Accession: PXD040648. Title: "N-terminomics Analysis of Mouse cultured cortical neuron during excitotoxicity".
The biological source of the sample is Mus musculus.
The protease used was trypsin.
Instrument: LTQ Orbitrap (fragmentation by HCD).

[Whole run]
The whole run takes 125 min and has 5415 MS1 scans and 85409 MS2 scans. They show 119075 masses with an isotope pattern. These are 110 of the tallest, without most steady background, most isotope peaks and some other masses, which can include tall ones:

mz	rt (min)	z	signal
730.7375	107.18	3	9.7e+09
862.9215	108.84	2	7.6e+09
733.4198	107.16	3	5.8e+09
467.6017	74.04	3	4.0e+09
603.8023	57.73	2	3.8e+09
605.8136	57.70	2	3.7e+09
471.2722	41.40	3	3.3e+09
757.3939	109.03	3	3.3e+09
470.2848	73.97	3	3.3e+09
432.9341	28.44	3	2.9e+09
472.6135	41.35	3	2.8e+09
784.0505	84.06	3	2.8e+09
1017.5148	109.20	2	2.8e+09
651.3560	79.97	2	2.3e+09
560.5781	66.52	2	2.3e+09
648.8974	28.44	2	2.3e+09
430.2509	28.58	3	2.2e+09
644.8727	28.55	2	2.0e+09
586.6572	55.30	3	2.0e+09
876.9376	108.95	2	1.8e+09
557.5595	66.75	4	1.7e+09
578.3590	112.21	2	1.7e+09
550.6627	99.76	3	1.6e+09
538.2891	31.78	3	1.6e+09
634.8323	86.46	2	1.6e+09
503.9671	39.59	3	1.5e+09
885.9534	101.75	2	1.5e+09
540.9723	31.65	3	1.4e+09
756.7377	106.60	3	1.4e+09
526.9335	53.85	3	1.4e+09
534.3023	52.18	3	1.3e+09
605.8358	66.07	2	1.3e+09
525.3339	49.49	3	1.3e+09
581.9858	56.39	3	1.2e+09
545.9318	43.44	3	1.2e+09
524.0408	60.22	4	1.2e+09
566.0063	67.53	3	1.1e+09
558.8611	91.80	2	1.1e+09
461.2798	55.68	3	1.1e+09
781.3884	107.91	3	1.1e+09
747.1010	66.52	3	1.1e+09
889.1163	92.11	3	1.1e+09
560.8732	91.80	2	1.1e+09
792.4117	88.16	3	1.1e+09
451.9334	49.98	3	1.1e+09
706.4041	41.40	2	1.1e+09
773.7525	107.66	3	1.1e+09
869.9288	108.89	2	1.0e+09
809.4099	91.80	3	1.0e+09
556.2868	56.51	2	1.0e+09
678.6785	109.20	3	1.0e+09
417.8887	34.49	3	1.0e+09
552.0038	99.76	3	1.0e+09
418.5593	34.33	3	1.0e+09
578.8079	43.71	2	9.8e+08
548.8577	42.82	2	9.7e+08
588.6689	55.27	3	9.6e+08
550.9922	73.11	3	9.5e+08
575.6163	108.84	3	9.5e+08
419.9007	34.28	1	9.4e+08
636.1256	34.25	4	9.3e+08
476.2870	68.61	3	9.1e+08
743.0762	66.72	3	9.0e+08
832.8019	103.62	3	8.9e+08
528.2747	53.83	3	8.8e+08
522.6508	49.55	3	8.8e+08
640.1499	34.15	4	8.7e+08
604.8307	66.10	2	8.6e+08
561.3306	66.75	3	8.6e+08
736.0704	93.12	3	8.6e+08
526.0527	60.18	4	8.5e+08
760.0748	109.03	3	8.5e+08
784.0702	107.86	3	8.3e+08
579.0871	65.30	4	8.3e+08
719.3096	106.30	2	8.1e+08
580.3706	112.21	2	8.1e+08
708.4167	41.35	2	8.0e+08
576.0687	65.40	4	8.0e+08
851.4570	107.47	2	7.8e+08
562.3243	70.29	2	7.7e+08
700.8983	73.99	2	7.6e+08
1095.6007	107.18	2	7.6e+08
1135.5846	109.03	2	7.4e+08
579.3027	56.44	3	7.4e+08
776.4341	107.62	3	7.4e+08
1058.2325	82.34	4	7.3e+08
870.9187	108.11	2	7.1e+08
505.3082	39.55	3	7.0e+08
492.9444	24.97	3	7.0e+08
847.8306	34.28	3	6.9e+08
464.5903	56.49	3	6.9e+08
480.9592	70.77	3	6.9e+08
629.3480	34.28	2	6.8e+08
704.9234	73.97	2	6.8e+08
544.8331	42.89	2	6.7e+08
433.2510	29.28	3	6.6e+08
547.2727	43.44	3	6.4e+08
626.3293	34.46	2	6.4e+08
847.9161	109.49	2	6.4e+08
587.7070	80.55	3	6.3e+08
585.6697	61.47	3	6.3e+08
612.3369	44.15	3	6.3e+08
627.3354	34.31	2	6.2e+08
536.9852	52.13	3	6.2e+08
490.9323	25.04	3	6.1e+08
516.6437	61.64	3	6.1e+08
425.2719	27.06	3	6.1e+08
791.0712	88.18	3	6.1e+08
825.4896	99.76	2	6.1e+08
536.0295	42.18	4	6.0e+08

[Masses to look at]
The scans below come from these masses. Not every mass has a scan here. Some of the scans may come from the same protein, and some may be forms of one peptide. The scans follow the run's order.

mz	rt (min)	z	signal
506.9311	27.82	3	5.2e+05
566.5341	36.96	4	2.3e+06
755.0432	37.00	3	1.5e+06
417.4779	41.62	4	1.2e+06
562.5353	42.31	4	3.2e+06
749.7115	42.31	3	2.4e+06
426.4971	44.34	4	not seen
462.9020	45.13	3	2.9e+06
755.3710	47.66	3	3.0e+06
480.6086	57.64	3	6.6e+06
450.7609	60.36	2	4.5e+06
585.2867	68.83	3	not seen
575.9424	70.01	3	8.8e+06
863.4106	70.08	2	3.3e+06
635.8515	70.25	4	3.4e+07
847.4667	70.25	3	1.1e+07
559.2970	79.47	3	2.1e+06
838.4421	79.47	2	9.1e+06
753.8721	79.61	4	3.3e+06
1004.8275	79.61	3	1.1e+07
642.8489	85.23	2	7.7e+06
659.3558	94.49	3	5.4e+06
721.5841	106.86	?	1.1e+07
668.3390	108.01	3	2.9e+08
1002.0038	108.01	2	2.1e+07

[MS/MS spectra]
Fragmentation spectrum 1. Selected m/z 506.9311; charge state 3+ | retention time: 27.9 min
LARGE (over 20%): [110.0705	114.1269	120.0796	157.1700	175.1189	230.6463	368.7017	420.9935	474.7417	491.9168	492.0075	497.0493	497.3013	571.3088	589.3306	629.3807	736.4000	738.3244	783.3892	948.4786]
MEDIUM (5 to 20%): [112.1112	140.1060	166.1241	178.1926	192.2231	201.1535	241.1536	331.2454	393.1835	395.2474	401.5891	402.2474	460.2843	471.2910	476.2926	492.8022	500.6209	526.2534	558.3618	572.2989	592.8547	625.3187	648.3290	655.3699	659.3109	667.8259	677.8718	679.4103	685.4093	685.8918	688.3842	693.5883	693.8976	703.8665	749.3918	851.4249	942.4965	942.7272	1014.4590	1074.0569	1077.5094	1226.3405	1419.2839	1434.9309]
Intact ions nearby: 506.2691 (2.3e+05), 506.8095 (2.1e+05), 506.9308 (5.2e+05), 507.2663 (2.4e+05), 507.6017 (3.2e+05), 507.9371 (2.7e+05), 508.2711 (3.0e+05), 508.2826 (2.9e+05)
Putative peptide: [+28.0313]-K[+28.0313]EQEPDFEEK[+28.0313]R - 90%
Ions assigned:
y1: 175.1189
y2: 331.2454
y2^2: 166.1241
y3: 460.2843
y3^2: 230.6463
y4: 589.3306
y5: 736.4000
y5^2: 368.7017
y6: 851.4249
y7: 948.4786
y7^2: 474.7417
y8: 1077.5094
b4: 571.3088
b6: 783.3892
y4-17: 572.2989
a1: 157.1700
imm(F): 120.0796

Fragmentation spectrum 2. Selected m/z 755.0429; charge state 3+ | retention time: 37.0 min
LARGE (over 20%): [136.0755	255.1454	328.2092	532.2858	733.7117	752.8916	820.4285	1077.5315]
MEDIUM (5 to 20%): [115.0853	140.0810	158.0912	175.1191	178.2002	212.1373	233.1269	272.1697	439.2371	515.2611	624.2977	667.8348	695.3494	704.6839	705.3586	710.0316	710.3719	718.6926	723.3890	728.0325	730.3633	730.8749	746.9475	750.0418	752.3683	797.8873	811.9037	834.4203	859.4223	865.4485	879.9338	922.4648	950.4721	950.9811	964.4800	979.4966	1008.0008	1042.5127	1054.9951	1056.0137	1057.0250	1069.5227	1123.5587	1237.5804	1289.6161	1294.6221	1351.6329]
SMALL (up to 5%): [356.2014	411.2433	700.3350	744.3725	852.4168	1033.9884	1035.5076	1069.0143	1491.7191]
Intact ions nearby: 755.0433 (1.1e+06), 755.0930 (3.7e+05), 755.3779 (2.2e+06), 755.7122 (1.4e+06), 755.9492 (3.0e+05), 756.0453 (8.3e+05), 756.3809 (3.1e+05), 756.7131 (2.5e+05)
Putative peptide: R[+28.0313]GNM[+15.9949]PQR[+28.0313]GGGGGSGGIGYPYPR - 80%
Ions assigned:
y1: 175.1191
y2: 272.1697
y4: 532.2858
y5: 695.3494
y6: 752.3683
y7: 865.4485
y8: 922.4648
y9: 979.4966
y11: 1123.5587
y13: 1237.5804
y14: 1294.6221
y15: 1351.6329
b3: 356.2014
y1-17: 158.0912
y2-17: 255.1454
y4-17: 515.2611
b4-64: 439.2371
a3: 328.2092
precursor-64^3: 733.7117
imm(Y): 136.0755

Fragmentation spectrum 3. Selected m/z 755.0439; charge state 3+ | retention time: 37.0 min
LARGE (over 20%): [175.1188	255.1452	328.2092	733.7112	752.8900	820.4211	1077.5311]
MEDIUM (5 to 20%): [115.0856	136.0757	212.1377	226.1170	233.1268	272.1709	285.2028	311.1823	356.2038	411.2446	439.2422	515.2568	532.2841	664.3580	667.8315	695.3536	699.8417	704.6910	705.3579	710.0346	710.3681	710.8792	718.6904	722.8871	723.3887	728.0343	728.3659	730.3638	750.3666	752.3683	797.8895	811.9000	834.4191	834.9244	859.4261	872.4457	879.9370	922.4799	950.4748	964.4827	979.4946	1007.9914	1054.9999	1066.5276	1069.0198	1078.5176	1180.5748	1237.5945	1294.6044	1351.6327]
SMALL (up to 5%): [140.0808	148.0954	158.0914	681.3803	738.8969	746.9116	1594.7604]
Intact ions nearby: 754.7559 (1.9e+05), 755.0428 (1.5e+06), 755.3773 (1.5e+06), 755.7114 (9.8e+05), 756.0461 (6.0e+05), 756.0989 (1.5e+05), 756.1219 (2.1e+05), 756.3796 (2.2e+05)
Putative peptide: R[+28.0313]GNM[+15.9949]PQR[+28.0313]GGGGGSGGIGYPYPR - 85%
Ions assigned:
y1: 175.1188
y2: 272.1709
y4: 532.2841
y5: 695.3536
y6: 752.3683
y8: 922.4799
y9: 979.4946
y10: 1066.5276
y12: 1180.5748
y13: 1237.5945
y14: 1294.6044
y15: 1351.6327
b3: 356.2038
b15^2: 699.8417
y1-17: 158.0914
y2-17: 255.1452
y4-17: 515.2568
y18-17^2: 872.4457
b4-64: 439.2422
a3: 328.2092
precursor-64^3: 733.7112
imm(Y): 136.0757

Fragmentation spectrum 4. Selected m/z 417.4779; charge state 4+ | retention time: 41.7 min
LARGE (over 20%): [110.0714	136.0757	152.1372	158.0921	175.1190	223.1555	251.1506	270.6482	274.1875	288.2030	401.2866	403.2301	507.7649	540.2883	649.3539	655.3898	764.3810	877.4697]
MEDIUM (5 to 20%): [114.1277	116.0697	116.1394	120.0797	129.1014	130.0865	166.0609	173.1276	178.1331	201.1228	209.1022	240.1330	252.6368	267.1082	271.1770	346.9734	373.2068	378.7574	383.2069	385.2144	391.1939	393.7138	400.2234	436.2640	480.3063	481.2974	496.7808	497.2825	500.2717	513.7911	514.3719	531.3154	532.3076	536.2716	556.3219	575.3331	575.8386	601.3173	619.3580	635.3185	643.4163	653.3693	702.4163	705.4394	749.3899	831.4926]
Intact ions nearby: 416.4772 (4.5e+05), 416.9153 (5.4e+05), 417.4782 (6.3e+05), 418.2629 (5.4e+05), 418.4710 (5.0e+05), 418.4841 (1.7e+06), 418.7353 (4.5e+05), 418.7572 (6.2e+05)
Putative peptide: HLYTK[+28.0313]DIDIHEVR - 85%
Ions assigned:
y1: 175.1190
y2: 274.1875
y3: 403.2301
y4: 540.2883
y4^2: 270.6482
y5: 653.3693
b2: 251.1506
b6^2: 393.7138
b8^2: 507.7649
y1-17: 158.0921
a2: 223.1555
HE internal: 267.1082
TK[+28.0313]D internal: 373.2068
K[+28.0313]DID internal: 500.2717
YTK[+28.0313]D internal: 536.2716
imm(H): 110.0714
imm(Y): 136.0757

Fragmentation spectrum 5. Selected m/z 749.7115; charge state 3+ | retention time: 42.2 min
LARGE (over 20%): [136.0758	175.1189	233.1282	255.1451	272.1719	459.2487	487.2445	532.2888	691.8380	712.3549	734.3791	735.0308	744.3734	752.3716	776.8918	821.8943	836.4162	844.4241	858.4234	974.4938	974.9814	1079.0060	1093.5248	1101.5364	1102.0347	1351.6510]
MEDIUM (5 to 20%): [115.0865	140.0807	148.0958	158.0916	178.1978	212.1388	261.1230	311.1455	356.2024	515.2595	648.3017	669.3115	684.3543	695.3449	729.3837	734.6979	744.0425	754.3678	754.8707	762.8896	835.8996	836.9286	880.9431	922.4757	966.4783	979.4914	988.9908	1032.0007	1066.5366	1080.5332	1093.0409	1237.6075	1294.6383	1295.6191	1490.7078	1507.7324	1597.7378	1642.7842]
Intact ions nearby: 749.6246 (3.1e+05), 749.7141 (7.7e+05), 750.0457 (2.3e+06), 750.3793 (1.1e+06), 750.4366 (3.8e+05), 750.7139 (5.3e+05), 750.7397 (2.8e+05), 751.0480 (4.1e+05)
Compared with scan 3, this peptide measures about 16.00 Da lighter. The peaks in common include scan 3's y4, y5, y6, y8, y9, y10, y13 and y15. Shifted by that mass, divided by the ion's charge: that scan's b15^2 to 691.8380.
Putative peptide: R[+28.0313]GNMPQR[+28.0313]GGGGGSGGIGYPYPR - 90%
Ions assigned:
y1: 175.1189
y2: 272.1719
y4: 532.2888
y5: 695.3449
y6: 752.3716
y8: 922.4757
y9: 979.4914
y10: 1066.5366
y13: 1237.6075
y15: 1351.6510
y18^2: 880.9431
y21^2: 1032.0007
b3: 356.2024
b4: 487.2445
b6: 712.3549
b15^2: 691.8380
b17^2: 776.8918
b18^2: 858.4234
y1-17: 158.0916
y2-17: 255.1451
y4-17: 515.2595
a4: 459.2487
precursor-17^3: 744.0425
YP-28 internal: 233.1282
YP internal: 261.1230
imm(Y): 136.0758
precursor-17^3 isotope: 744.3734

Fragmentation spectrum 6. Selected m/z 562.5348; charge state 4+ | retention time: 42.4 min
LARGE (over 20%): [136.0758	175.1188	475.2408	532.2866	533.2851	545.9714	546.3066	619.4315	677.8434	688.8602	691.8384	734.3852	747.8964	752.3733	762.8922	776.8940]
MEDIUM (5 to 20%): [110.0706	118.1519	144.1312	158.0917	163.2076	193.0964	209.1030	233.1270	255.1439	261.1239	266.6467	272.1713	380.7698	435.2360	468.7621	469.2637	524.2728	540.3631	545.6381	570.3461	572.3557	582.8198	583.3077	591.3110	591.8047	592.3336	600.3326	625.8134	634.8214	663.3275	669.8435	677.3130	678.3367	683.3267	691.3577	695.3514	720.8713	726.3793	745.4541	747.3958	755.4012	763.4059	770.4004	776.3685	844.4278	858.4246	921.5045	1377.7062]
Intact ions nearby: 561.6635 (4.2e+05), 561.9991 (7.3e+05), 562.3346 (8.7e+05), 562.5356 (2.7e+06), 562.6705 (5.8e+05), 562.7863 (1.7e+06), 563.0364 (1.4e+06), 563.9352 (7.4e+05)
Putative peptide: R[+28.0313]GNMPQR[+28.0313]GGGGGSGGIGYPYPR - 30%
Ions assigned:
y1: 175.1188
y2: 272.1713
y3: 435.2360
y4: 532.2866
y4^2: 266.6467
y5: 695.3514
y6: 752.3733
b13^2: 634.8214
b14^2: 663.3275
b15^2: 691.8384
b17^2: 776.8940
b18^2: 858.4246
y1-17: 158.0917
y2-17: 255.1439
b13-18^2: 625.8134
b15-17^2: 683.3267
YP-28 internal: 233.1270
YP internal: 261.1239
imm(Y): 136.0758

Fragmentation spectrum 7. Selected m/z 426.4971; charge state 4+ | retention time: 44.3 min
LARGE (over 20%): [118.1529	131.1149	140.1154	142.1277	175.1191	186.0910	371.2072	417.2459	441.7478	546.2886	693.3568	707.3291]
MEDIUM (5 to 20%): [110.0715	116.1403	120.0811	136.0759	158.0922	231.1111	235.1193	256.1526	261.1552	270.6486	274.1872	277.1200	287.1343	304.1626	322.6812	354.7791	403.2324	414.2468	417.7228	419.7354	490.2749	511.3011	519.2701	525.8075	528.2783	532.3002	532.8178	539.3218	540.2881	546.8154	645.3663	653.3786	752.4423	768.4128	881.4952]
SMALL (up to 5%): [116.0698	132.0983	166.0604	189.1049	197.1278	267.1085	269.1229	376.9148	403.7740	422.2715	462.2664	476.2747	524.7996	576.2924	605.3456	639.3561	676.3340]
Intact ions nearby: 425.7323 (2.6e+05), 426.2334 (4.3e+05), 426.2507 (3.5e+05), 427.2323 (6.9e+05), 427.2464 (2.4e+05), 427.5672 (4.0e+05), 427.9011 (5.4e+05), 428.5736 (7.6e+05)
Relative to scan 4, the neutral mass is about 36.08 Da heavier. Shared peaks include that scan's y1, y2, y3, y4, y4^2 and y5. Moved by the same mass, divided by the ion's charge: scan 4's b8^2 to 525.8075.
Putative peptide: [+32.0564]-HLYTK[+32.0564]DIDIHEVR - 90%
Ions assigned:
y1: 175.1191
y2: 274.1872
y3: 403.2324
y4: 540.2881
y4^2: 270.6486
y5: 653.3786
y6: 768.4128
y7: 881.4952
b8^2: 525.8075
y1-17: 158.0922
a1: 142.1277
imm(H): 110.0715
imm(Y): 136.0759

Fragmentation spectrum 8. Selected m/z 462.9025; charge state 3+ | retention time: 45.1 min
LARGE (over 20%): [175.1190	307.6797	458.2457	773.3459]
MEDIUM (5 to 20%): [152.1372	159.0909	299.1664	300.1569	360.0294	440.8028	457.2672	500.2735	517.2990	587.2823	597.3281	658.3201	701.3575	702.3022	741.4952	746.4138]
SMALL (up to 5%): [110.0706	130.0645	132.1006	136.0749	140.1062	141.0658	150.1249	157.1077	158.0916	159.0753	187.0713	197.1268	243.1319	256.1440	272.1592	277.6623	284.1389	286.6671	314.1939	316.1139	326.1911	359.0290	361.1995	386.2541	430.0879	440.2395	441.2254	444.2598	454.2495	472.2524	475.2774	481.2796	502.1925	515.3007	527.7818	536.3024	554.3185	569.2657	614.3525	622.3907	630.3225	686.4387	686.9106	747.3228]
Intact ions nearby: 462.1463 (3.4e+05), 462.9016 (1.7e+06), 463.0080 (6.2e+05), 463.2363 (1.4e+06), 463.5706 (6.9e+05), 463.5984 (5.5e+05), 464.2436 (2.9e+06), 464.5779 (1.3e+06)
Putative peptide: ADEWK[+28.0313]DPWRR - 85%
Ions assigned:
y1: 175.1190
y3: 517.2990
y4: 614.3525
y4^2: 307.6797
b2: 187.0713
b3: 316.1139
b4: 502.1925
b5: 658.3201
b6: 773.3459
y1-18: 157.1077
y1-17: 158.0916
y2-17: 314.1939
y3-17: 500.2735
y4-17: 597.3281
y4-17^2: 299.1664
y7-17^2: 527.7818
a2: 159.0753
a5: 630.3225
PW-28 internal: 256.1440
K[+28.0313]D internal: 272.1592
PW internal: 284.1389
PWR internal: 440.2395
EWK[+28.0313] internal: 472.2524
DEWK[+28.0313] internal: 587.2823
imm(W): 159.0909

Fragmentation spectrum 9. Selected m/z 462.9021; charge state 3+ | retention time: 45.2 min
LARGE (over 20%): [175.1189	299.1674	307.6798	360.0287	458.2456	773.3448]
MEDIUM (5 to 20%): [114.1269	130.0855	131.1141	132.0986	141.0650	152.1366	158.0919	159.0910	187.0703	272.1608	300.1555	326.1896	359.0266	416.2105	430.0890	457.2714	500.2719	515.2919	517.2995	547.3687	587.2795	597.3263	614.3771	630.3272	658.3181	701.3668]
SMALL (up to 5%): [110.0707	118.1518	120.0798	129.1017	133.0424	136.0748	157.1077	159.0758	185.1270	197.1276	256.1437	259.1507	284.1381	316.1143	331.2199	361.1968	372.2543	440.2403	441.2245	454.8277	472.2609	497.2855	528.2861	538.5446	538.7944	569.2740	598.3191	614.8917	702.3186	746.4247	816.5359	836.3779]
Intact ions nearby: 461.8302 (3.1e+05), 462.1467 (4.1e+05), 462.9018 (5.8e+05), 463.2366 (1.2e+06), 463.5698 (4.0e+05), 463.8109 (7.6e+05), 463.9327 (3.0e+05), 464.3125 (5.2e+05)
The same precursor as scan 8 and at about the same time. The peaks in common include scan 8's b2, b3, b5, b6, y1, y3 and y4^2.
Putative peptide: ADEWK[+28.0313]DPWRR - 85%
Ions assigned:
y1: 175.1189
y2: 331.2199
y3: 517.2995
y3^2: 259.1507
y4^2: 307.6798
b2: 187.0703
b3: 316.1143
b5: 658.3181
b6: 773.3448
y1-18: 157.1077
y1-17: 158.0919
y3-17: 500.2719
y4-17: 597.3263
y4-17^2: 299.1674
a2: 159.0758
a5: 630.3272
PW-28 internal: 256.1437
K[+28.0313]D internal: 272.1608
PW internal: 284.1381
PWR internal: 440.2403
DEWK[+28.0313] internal: 587.2795
imm(W): 159.0910

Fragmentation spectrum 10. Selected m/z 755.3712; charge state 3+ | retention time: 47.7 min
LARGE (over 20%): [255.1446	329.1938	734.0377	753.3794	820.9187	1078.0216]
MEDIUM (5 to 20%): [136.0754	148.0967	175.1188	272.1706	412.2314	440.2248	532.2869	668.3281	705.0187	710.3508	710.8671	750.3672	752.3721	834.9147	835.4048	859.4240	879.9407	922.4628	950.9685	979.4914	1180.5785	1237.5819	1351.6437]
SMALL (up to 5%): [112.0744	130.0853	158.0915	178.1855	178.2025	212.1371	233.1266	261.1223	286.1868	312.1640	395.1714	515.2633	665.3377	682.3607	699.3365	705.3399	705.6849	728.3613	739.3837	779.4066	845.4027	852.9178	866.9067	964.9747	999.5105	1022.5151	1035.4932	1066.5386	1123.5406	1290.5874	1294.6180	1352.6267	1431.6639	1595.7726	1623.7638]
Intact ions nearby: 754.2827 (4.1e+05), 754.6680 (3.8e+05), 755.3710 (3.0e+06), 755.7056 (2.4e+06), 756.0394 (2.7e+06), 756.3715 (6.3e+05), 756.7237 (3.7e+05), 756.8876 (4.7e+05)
Putative peptide: R[+28.0313]GDM[+15.9949]PQR[+28.0313]GGGGGSGGIGYPYPR - 80%
Ions assigned:
y1: 175.1188
y2: 272.1706
y4: 532.2869
y6: 752.3721
y8: 922.4628
y9: 979.4914
y10: 1066.5386
y11: 1123.5406
y12: 1180.5785
y13: 1237.5819
y14: 1294.6180
y15: 1351.6437
b18^2: 866.9067
y1-17: 158.0915
y2-17: 255.1446
y4-17: 515.2633
b4-64: 440.2248
b6-64: 665.3377
a3: 329.1938
precursor-64^3: 734.0377
imm(Y): 136.0754

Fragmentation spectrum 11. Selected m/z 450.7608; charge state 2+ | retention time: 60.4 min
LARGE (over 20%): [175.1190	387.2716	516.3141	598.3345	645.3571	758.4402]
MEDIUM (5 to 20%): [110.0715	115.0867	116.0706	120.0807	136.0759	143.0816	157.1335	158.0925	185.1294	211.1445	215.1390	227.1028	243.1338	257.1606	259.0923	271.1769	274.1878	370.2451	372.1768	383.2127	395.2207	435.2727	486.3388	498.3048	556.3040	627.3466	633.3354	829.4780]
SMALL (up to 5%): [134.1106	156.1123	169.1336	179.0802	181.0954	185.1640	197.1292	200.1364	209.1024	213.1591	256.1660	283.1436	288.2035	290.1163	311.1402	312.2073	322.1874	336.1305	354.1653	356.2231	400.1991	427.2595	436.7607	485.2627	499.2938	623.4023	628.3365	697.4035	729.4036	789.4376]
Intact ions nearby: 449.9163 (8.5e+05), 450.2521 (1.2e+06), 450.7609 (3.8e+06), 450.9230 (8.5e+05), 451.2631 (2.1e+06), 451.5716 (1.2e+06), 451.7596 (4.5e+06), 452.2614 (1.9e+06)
Putative peptide: AALEELVR - 99%
Ions assigned:
y1: 175.1190
y2: 274.1878
y3: 387.2716
y4: 516.3141
y5: 645.3571
y6: 758.4402
y7: 829.4780
b2: 143.0816
b3: 256.1660
y1-17: 158.0925
y2-17: 257.1606
y3-17: 370.2451
y4-18: 498.3048
y5-17: 628.3365
a2: 115.0867
AL-28 internal: 157.1335
AL internal: 185.1294
LV-28 internal: 185.1640
LV internal: 213.1591
LE-28 internal: 215.1390
LE internal: 243.1338
EE internal: 259.0923
LEE-18 internal: 354.1653
LEE internal: 372.1768
LEEL internal: 485.2627

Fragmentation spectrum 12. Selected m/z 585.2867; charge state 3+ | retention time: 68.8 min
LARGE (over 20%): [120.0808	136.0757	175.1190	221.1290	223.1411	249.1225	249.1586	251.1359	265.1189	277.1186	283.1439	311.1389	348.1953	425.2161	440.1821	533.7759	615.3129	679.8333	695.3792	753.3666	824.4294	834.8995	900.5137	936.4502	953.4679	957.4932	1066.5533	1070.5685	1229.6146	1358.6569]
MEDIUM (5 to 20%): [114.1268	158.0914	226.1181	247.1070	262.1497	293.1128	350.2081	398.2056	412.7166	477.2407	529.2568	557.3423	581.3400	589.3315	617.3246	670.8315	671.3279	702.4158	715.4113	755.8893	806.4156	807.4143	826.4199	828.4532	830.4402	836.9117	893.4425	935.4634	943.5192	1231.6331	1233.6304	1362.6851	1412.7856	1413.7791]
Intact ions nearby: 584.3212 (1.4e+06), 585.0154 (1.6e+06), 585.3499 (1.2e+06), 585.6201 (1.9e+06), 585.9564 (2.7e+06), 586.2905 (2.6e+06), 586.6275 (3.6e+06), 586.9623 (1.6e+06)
Putative peptide: [+28.0313]-GYFEYIEENK[+28.0313]YSR - 90%
Ions assigned:
y1: 175.1190
y2: 262.1497
y3: 425.2161
y4: 581.3400
y5: 695.3792
y5^2: 348.1953
y6: 824.4294
y6^2: 412.7166
y7: 953.4679
y7^2: 477.2407
y8: 1066.5533
y8^2: 533.7759
y9: 1229.6146
y9^2: 615.3129
y10: 1358.6569
y10^2: 679.8333
y11^2: 753.3666
y12^2: 834.8995
b2: 249.1225
y1-17: 158.0914
y6-18: 806.4156
y7-18: 935.4634
y7-17: 936.4502
y10-18^2: 670.8315
a2: 221.1290
EY-28 internal: 265.1189
FE internal: 277.1186
YF-28 internal: 283.1439
EY internal: 293.1128
YF internal: 311.1389
YFE internal: 440.1821
imm(F): 120.0808
imm(Y): 136.0757
y10-18^2 isotope: 671.3279
y6-18 isotope: 807.4143

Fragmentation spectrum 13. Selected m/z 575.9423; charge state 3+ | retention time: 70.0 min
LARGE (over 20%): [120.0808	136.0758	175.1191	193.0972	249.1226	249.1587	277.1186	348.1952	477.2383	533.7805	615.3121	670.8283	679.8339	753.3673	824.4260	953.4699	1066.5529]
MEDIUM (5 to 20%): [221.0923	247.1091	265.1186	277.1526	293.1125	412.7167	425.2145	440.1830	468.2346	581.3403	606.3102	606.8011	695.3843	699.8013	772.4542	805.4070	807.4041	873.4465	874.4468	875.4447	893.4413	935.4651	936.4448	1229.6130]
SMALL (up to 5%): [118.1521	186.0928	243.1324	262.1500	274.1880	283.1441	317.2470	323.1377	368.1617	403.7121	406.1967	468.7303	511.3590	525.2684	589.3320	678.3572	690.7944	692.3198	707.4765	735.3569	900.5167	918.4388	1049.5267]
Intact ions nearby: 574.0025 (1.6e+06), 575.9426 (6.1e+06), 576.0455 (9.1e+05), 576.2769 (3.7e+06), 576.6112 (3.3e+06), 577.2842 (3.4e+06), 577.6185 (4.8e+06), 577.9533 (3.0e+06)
Against scan 12, the neutral mass is about 28.03 Da lighter. The peaks in common include that scan's y7, y7^2, y8, y8^2, y9, y9^2, y10^2 and y11^2. Shifted by that mass: that scan's b2 to 221.0923.
Putative peptide: GYFEYIEENK[+28.0313]YSR - 90%
Ions assigned:
y1: 175.1191
y2: 262.1500
y3: 425.2145
y4: 581.3403
y5: 695.3843
y5^2: 348.1952
y6: 824.4260
y6^2: 412.7167
y7: 953.4699
y7^2: 477.2383
y8: 1066.5529
y8^2: 533.7805
y9: 1229.6130
y9^2: 615.3121
y10^2: 679.8339
y11^2: 753.3673
b2: 221.0923
b3: 368.1617
y5-17: 678.3572
y6-17: 807.4041
y6-18^2: 403.7121
y7-18: 935.4651
y7-17: 936.4448
y7-18^2: 468.2346
y8-17: 1049.5267
y8-17^2: 525.2684
y9-18^2: 606.3102
y9-17^2: 606.8011
y10-18^2: 670.8283
a2: 193.0972
IE internal: 243.1324
FE-28 internal: 249.1226
YI-28 internal: 249.1587
EY-28 internal: 265.1186
FE internal: 277.1186
YI internal: 277.1526
EY internal: 293.1125
EYI internal: 406.1967
YFE internal: 440.1830
imm(F): 120.0808
imm(Y): 136.0758

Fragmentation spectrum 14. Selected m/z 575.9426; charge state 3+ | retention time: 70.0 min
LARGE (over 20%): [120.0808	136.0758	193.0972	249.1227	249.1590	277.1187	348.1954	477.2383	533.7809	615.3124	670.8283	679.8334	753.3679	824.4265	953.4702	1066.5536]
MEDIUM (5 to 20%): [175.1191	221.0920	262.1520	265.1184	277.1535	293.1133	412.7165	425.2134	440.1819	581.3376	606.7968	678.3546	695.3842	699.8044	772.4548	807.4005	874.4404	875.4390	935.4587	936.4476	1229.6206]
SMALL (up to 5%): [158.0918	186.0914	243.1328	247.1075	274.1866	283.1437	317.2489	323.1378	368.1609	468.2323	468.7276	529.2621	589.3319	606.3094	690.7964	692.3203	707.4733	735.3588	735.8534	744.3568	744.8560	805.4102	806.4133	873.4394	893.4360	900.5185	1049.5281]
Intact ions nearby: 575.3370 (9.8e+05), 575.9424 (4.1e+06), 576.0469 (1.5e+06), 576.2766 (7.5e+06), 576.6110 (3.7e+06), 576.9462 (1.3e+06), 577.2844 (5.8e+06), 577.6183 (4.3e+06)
Same precursor as scan 13 and at about the same time. Shared peaks include that scan's y7, y7^2, y8, y8^2, y9, y9^2, y10^2 and y11^2.
Putative peptide: GYFEYIEENK[+28.0313]YSR - 90%
Ions assigned:
y1: 175.1191
y2: 262.1520
y3: 425.2134
y4: 581.3376
y5: 695.3842
y5^2: 348.1954
y6: 824.4265
y6^2: 412.7165
y7: 953.4702
y7^2: 477.2383
y8: 1066.5536
y8^2: 533.7809
y9: 1229.6206
y9^2: 615.3124
y10^2: 679.8334
y11^2: 753.3679
b2: 221.0920
b3: 368.1609
y1-17: 158.0918
y5-17: 678.3546
y6-18: 806.4133
y6-17: 807.4005
y7-18: 935.4587
y7-17: 936.4476
y7-18^2: 468.2323
y7-17^2: 468.7276
y8-17: 1049.5281
y9-18^2: 606.3094
y9-17^2: 606.7968
y10-18^2: 670.8283
y11-18^2: 744.3568
y11-17^2: 744.8560
a2: 193.0972
IE internal: 243.1328
FE-28 internal: 249.1227
YI-28 internal: 249.1590
EY-28 internal: 265.1184
FE internal: 277.1187
YI internal: 277.1535
EY internal: 293.1133
YFE internal: 440.1819
EENK[+28.0313] internal: 529.2621
imm(F): 120.0808
imm(Y): 136.0758

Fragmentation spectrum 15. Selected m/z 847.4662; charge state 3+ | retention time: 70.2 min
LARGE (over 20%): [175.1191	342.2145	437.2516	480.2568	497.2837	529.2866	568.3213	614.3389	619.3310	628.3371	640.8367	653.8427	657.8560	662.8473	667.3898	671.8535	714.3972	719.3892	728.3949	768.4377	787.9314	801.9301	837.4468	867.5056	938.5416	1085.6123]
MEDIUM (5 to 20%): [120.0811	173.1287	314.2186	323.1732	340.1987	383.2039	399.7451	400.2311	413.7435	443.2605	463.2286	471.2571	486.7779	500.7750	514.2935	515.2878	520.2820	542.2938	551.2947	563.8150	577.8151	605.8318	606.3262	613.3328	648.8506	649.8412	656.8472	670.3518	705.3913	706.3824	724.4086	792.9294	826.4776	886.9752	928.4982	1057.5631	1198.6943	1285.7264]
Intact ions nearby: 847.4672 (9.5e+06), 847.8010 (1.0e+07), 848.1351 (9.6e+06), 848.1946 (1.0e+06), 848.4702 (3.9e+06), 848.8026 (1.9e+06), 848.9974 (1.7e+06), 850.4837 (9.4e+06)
Putative peptide: GAGK[+28.0313]EAAGK[+28.0313]SSGPTSLFAVTVAPPGAR - 85%
Ions assigned:
y1: 175.1191
y4: 400.2311
y5: 497.2837
y6: 568.3213
y7: 667.3898
y8: 768.4377
y9: 867.5056
y10: 938.5416
y11: 1085.6123
y12: 1198.6943
y13: 1285.7264
b4: 342.2145
b5: 471.2571
b6: 542.2938
b7: 613.3328
b8: 670.3518
b9: 826.4776
b9^2: 413.7435
b11^2: 500.7750
b12: 1057.5631
b12^2: 529.2866
b13^2: 577.8151
b14^2: 628.3371
b15^2: 671.8535
b16^2: 728.3949
b17^2: 801.9301
b18^2: 837.4468
b19^2: 886.9752
y4-17: 383.2039
y5-17: 480.2568
y6-17: 551.2947
b12-18^2: 520.2820
b14-18^2: 619.3310
b15-18^2: 662.8473
b16-18^2: 719.3892
b17-18^2: 792.9294
b20-18^2: 928.4982
a4: 314.2186
a5: 443.2605
APPG internal: 323.1732
imm(F): 120.0811

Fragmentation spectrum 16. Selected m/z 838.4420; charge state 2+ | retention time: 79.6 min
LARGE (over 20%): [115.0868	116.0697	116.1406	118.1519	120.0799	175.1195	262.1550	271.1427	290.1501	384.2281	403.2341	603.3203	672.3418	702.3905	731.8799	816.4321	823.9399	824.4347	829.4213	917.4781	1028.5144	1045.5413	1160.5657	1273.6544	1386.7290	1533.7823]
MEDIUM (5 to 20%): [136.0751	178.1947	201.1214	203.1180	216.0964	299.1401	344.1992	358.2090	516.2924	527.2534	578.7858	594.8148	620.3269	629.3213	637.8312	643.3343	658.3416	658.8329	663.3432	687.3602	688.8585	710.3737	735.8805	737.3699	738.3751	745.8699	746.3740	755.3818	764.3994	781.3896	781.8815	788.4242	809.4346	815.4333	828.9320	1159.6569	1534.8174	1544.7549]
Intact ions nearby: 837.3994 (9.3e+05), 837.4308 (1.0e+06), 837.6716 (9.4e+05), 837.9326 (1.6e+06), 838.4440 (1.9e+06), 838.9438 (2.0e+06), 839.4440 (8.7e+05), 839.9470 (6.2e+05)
Putative peptide: [+28.0313]-NFILDQTNVSAAAQR - 90%
Ions assigned:
y1: 175.1195
y5: 516.2924
y6: 603.3203
y7: 702.3905
y8: 816.4321
y9: 917.4781
y10: 1045.5413
y11: 1160.5657
y12: 1273.6544
y13: 1386.7290
y14: 1533.7823
b2: 290.1501
b3: 403.2341
y10-17: 1028.5144
a1: 115.0868
a2: 262.1550
TN internal: 216.0964
AAQ internal: 271.1427
imm(F): 120.0799

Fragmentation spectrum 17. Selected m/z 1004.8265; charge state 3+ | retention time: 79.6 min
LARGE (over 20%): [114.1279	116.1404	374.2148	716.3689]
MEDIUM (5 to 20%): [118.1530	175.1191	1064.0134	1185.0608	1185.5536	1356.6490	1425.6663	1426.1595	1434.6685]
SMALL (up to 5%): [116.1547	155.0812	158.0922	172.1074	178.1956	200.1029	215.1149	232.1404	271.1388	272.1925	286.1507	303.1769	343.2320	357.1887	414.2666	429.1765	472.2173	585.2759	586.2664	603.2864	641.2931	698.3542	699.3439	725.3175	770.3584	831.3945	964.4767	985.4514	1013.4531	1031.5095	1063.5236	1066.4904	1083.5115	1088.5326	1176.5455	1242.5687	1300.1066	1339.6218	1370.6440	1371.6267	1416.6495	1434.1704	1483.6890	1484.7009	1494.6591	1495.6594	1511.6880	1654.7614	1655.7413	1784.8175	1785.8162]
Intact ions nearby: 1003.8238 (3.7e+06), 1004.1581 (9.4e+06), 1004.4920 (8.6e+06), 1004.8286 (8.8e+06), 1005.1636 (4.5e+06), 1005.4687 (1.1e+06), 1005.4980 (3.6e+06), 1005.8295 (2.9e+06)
Putative peptide: [+32.0564]-LQAALDNEAGGRPAMEPGNGSLDLGGDAAGR - 90%
Ions assigned:
y1: 175.1191
y2: 232.1404
y3: 303.1769
y4: 374.2148
y7: 603.2864
y8: 716.3689
y9: 831.3945
y11: 1031.5095
y12: 1088.5326
y15: 1356.6490
y19: 1784.8175
y26^2: 1242.5687
y30^2: 1434.1704
y1-17: 158.0922
y2-17: 215.1149
y3-17: 286.1507
y4-17: 357.1887
y5-17: 472.2173
y7-18: 585.2759
y8-18: 698.3542
y8-17: 699.3439
y13-17: 1185.5536
y15-17: 1339.6218
y25-17^2: 1176.5455
y30-17^2: 1425.6663
a1: 118.1530
PG internal: 155.0812
QA-28 internal: 172.1074
QA internal: 200.1029
QAA internal: 271.1388
y30-17^2 isotope: 1426.1595
y19 isotope: 1785.8162

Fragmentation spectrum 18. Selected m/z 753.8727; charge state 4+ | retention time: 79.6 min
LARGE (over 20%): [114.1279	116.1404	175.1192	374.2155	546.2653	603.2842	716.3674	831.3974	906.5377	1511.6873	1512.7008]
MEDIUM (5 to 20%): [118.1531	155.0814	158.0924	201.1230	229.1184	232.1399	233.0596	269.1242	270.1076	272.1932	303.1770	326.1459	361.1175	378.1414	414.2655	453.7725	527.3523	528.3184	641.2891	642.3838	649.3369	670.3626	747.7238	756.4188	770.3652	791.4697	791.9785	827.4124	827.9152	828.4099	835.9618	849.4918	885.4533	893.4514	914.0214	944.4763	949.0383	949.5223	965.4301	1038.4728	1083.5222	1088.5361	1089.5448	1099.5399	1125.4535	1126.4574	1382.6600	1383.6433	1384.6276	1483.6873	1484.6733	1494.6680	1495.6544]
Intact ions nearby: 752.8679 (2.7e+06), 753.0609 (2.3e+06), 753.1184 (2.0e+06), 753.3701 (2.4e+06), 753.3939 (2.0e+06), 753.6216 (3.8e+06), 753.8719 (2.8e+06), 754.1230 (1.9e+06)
Putative peptide: [+32.0564]-LQAALDNEAGGRPAMEPGNGSLDLGGDAAGR - 40%
Ions assigned:
y1: 175.1192
y2: 232.1399
y3: 303.1770
y4: 374.2155
y6: 546.2653
y7: 603.2842
y8: 716.3674
y9: 831.3974
y10: 944.4763
y12: 1088.5361
y1-17: 158.0924
b29-17^2: 1382.6600
a1: 118.1531
PGN internal: 269.1242
PGNG internal: 326.1459
y12 isotope: 1089.5448

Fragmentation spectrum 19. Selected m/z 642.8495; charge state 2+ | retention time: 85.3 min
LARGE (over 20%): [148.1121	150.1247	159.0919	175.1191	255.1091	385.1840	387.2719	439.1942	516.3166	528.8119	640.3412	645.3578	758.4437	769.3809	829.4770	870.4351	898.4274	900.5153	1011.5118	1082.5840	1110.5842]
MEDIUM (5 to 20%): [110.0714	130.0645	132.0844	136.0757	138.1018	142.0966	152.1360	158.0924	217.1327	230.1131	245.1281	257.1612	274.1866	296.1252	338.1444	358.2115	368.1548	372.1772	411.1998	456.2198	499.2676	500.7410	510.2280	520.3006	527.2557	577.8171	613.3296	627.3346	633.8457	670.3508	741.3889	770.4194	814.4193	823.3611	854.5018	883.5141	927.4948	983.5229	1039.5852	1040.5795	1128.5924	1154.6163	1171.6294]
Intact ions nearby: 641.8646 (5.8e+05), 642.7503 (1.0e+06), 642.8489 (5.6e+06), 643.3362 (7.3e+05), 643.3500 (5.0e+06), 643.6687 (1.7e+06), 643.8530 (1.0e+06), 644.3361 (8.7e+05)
Relative to scan 11, this peptide measures about 384.18 Da heavier. Recurring here: scan 11's y1, y2, y3, y4, y5, y6 and y7. Shifted by that mass: that scan's b2 to 527.2557 (b5 here), b3 to 640.3412 (b6 here).
Putative peptide: [+42.0106]-ADRAALEELVR - 99%
Ions assigned:
y1: 175.1191
y2: 274.1866
y3: 387.2719
y4: 516.3166
y5: 645.3578
y6: 758.4437
y7: 829.4770
y8: 900.5153
y9^2: 528.8119
b3: 385.1840
b4: 456.2198
b5: 527.2557
b6: 640.3412
b7: 769.3809
b8: 898.4274
b9: 1011.5118
b10: 1110.5842
y1-17: 158.0924
y2-17: 257.1612
y9-17: 1039.5852
y9-17^2: 520.3006
y10-17: 1154.6163
y10-17^2: 577.8171
b3-17: 368.1548
b4-17: 439.1942
b5-17: 510.2280
a7: 741.3889
a8: 870.4351
a9: 983.5229
a10: 1082.5840
precursor-18^2: 633.8457
LEE internal: 372.1772

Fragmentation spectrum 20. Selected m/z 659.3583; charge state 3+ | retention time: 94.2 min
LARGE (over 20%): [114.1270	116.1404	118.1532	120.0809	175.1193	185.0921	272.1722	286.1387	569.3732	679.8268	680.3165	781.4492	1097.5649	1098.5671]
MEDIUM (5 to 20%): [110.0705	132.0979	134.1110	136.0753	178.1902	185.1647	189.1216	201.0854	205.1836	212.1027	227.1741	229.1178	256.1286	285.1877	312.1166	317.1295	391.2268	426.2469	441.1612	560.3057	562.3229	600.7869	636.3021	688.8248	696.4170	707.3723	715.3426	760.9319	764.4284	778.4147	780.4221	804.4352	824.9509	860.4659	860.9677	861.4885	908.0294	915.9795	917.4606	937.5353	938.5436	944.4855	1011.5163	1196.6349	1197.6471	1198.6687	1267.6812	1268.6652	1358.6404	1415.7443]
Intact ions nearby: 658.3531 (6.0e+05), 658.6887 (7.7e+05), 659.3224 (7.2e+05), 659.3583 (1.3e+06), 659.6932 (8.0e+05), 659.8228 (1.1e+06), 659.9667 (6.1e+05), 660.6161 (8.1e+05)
Putative peptide: [+32.0564]-ILDGMFAVC[+57.0215]GVPDSK[+32.0564]FR - 90%
Ions assigned:
y1: 175.1193
y4: 569.3732
y4^2: 285.1877
y6: 781.4492
y6^2: 391.2268
y8: 937.5353
y9: 1097.5649
y10: 1196.6349
y11: 1267.6812
b5: 562.3229
b7: 780.4221
y6-17: 764.4284
b8-18: 861.4885
a1: 118.1532
LDG internal: 286.1387
VC[+57.0215]G internal: 317.1295
imm(F): 120.0809
y8 isotope: 938.5436
y9 isotope: 1098.5671

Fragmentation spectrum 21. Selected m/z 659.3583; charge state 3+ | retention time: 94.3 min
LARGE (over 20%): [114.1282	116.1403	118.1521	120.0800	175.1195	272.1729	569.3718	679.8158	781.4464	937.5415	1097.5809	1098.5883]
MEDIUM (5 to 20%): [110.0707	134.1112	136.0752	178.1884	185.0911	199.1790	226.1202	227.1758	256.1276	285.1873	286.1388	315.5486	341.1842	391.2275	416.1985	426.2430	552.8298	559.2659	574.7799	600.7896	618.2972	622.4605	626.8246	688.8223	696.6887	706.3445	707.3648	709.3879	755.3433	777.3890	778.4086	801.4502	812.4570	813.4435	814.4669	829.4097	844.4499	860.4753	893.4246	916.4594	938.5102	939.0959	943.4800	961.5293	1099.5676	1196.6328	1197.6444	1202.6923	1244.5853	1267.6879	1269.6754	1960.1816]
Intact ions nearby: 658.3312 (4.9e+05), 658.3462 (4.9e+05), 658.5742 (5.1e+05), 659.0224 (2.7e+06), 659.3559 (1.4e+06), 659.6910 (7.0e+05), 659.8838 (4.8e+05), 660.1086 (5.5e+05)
Putative peptide: [+32.0564]-ILDGMFAVC[+57.0215]GVPDSK[+32.0564]FR - 40%
Ions assigned:
y1: 175.1195
y4: 569.3718
y4^2: 285.1873
y6: 781.4464
y6^2: 391.2275
y8: 937.5415
y9: 1097.5809
y10: 1196.6328
y11: 1267.6879
b6: 709.3879
a1: 118.1521
LDG internal: 286.1388
VC[+57.0215]GV internal: 416.1985
imm(F): 120.0800
y9 isotope: 1098.5883
y10 isotope: 1197.6444

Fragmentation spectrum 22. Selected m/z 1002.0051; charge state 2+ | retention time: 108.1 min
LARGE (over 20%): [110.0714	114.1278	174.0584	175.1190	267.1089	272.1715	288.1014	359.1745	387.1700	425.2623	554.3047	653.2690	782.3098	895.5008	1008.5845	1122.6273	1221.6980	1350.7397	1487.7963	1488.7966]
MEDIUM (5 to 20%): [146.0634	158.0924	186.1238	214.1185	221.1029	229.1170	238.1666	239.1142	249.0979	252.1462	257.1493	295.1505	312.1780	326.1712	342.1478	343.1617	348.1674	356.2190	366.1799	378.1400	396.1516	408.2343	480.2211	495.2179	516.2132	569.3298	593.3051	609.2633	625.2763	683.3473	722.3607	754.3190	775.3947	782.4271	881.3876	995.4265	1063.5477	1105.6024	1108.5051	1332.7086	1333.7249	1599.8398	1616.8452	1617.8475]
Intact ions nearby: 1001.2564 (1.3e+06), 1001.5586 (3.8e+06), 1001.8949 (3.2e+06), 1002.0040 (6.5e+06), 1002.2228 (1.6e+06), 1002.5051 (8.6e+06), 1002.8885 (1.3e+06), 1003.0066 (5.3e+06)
Putative peptide: [+42.0106]-MNVEHEVNLLVEEIHR - 99%
Ions assigned:
y1: 175.1190
y2: 312.1780
y3: 425.2623
y4: 554.3047
y5: 683.3473
y7: 895.5008
y8: 1008.5845
y9: 1122.6273
y10: 1221.6980
y11: 1350.7397
y12: 1487.7963
y13: 1616.8452
b1: 174.0584
b2: 288.1014
b3: 387.1700
b4: 516.2132
b5: 653.2690
b6: 782.3098
b7: 881.3876
b8: 995.4265
b9: 1108.5051
y1-17: 158.0924
y2-17: 295.1505
y3-17: 408.2343
y9-17: 1105.6024
a1: 146.0634
a3: 359.1745
a5: 625.2763
a6: 754.3190
NV-28 internal: 186.1238
NV internal: 214.1185
VE internal: 229.1170
EH-28 internal: 239.1142
EH-18 internal: 249.0979
EH internal: 267.1089
NVE internal: 343.1617
VEH-18 internal: 348.1674
VEH internal: 366.1799
EHE-18 internal: 378.1400
EHE internal: 396.1516
NVEH internal: 480.2211
VEHE internal: 495.2179
imm(H): 110.0714
y12 isotope: 1488.7966
y13 isotope: 1617.8475

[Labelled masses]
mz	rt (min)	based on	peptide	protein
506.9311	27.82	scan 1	[+28.0313]-K[+28.0313]EQEPDFEEK[+28.0313]R	Zc3h18
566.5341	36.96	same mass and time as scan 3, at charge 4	R[+28.0313]GNM[+15.9949]PQR[+28.0313]GGGGGSGGIGYPYPR	Hnrnpu
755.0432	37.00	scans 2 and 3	R[+28.0313]GNM[+15.9949]PQR[+28.0313]GGGGGSGGIGYPYPR	Hnrnpu
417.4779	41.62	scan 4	HLYTK[+28.0313]DIDIHEVR	Hnrnpu
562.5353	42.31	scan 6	R[+28.0313]GNMPQR[+28.0313]GGGGGSGGIGYPYPR (only a guess)	Hnrnpu, if the peptide is right
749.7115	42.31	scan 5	R[+28.0313]GNMPQR[+28.0313]GGGGGSGGIGYPYPR	Hnrnpu
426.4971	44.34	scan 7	[+32.0564]-HLYTK[+32.0564]DIDIHEVR	Hnrnpu
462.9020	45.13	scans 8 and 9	ADEWK[+28.0313]DPWRR	Zc3h18
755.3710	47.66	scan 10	R[+28.0313]GDM[+15.9949]PQR[+28.0313]GGGGGSGGIGYPYPR (uncertain)	Hnrnpu (or a close relative), if the peptide is right
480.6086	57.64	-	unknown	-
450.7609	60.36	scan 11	AALEELVR	Hars1
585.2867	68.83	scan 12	[+28.0313]-GYFEYIEENK[+28.0313]YSR	Hnrnpu
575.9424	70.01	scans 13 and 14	GYFEYIEENK[+28.0313]YSR	Hnrnpu
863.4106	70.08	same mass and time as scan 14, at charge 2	GYFEYIEENK[+28.0313]YSR	Hnrnpu
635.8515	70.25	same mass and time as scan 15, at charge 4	GAGK[+28.0313]EAAGK[+28.0313]SSGPTSLFAVTVAPPGAR	Hnrnpu
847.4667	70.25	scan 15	GAGK[+28.0313]EAAGK[+28.0313]SSGPTSLFAVTVAPPGAR	Hnrnpu
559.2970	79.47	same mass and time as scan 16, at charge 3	[+28.0313]-NFILDQTNVSAAAQR	Hnrnpu
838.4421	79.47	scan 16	[+28.0313]-NFILDQTNVSAAAQR	Hnrnpu
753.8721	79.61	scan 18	[+32.0564]-LQAALDNEAGGRPAMEPGNGSLDLGGDAAGR (only a guess)	Hnrnpu, if the peptide is right
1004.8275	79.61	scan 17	[+32.0564]-LQAALDNEAGGRPAMEPGNGSLDLGGDAAGR	Hnrnpu
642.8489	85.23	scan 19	[+42.0106]-ADRAALEELVR	Hars1
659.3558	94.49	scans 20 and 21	[+32.0564]-ILDGMFAVC[+57.0215]GVPDSK[+32.0564]FR	Hars1
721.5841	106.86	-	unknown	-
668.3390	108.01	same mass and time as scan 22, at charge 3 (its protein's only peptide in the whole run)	[+42.0106]-MNVEHEVNLLVEEIHR	Abracl (rests on one peptide)
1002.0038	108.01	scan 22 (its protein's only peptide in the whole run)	[+42.0106]-MNVEHEVNLLVEEIHR	Abracl (rests on one peptide)

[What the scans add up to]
- Scans 1, 8 and 9: 2 peptides of Zinc finger CCCH domain-containing protein 18 (Zc3h18, Q0P678). These scans cover residues 315-325 and 508-517 of its 948 residues.
- Scans 3, 4, 5, 7, 12, 13, 14, 15, 16 and 17: 6 peptides of Heterogeneous nuclear ribonucleoprotein U (Hnrnpu, Q8VEK3). These scans cover residues 38-68, 173-199, 232-244, 324-336, 552-566 and 709-730 of its 800 residues. Scans 2, 6, 10 and 18 may belong here too.
- Scans 11, 19 and 20: 3 peptides of Histidine--tRNA ligase, cytoplasmic (Hars1, Q61035). These scans cover residues 2-12 and 216-232 of its 509 residues. Scan 21 may belong here too.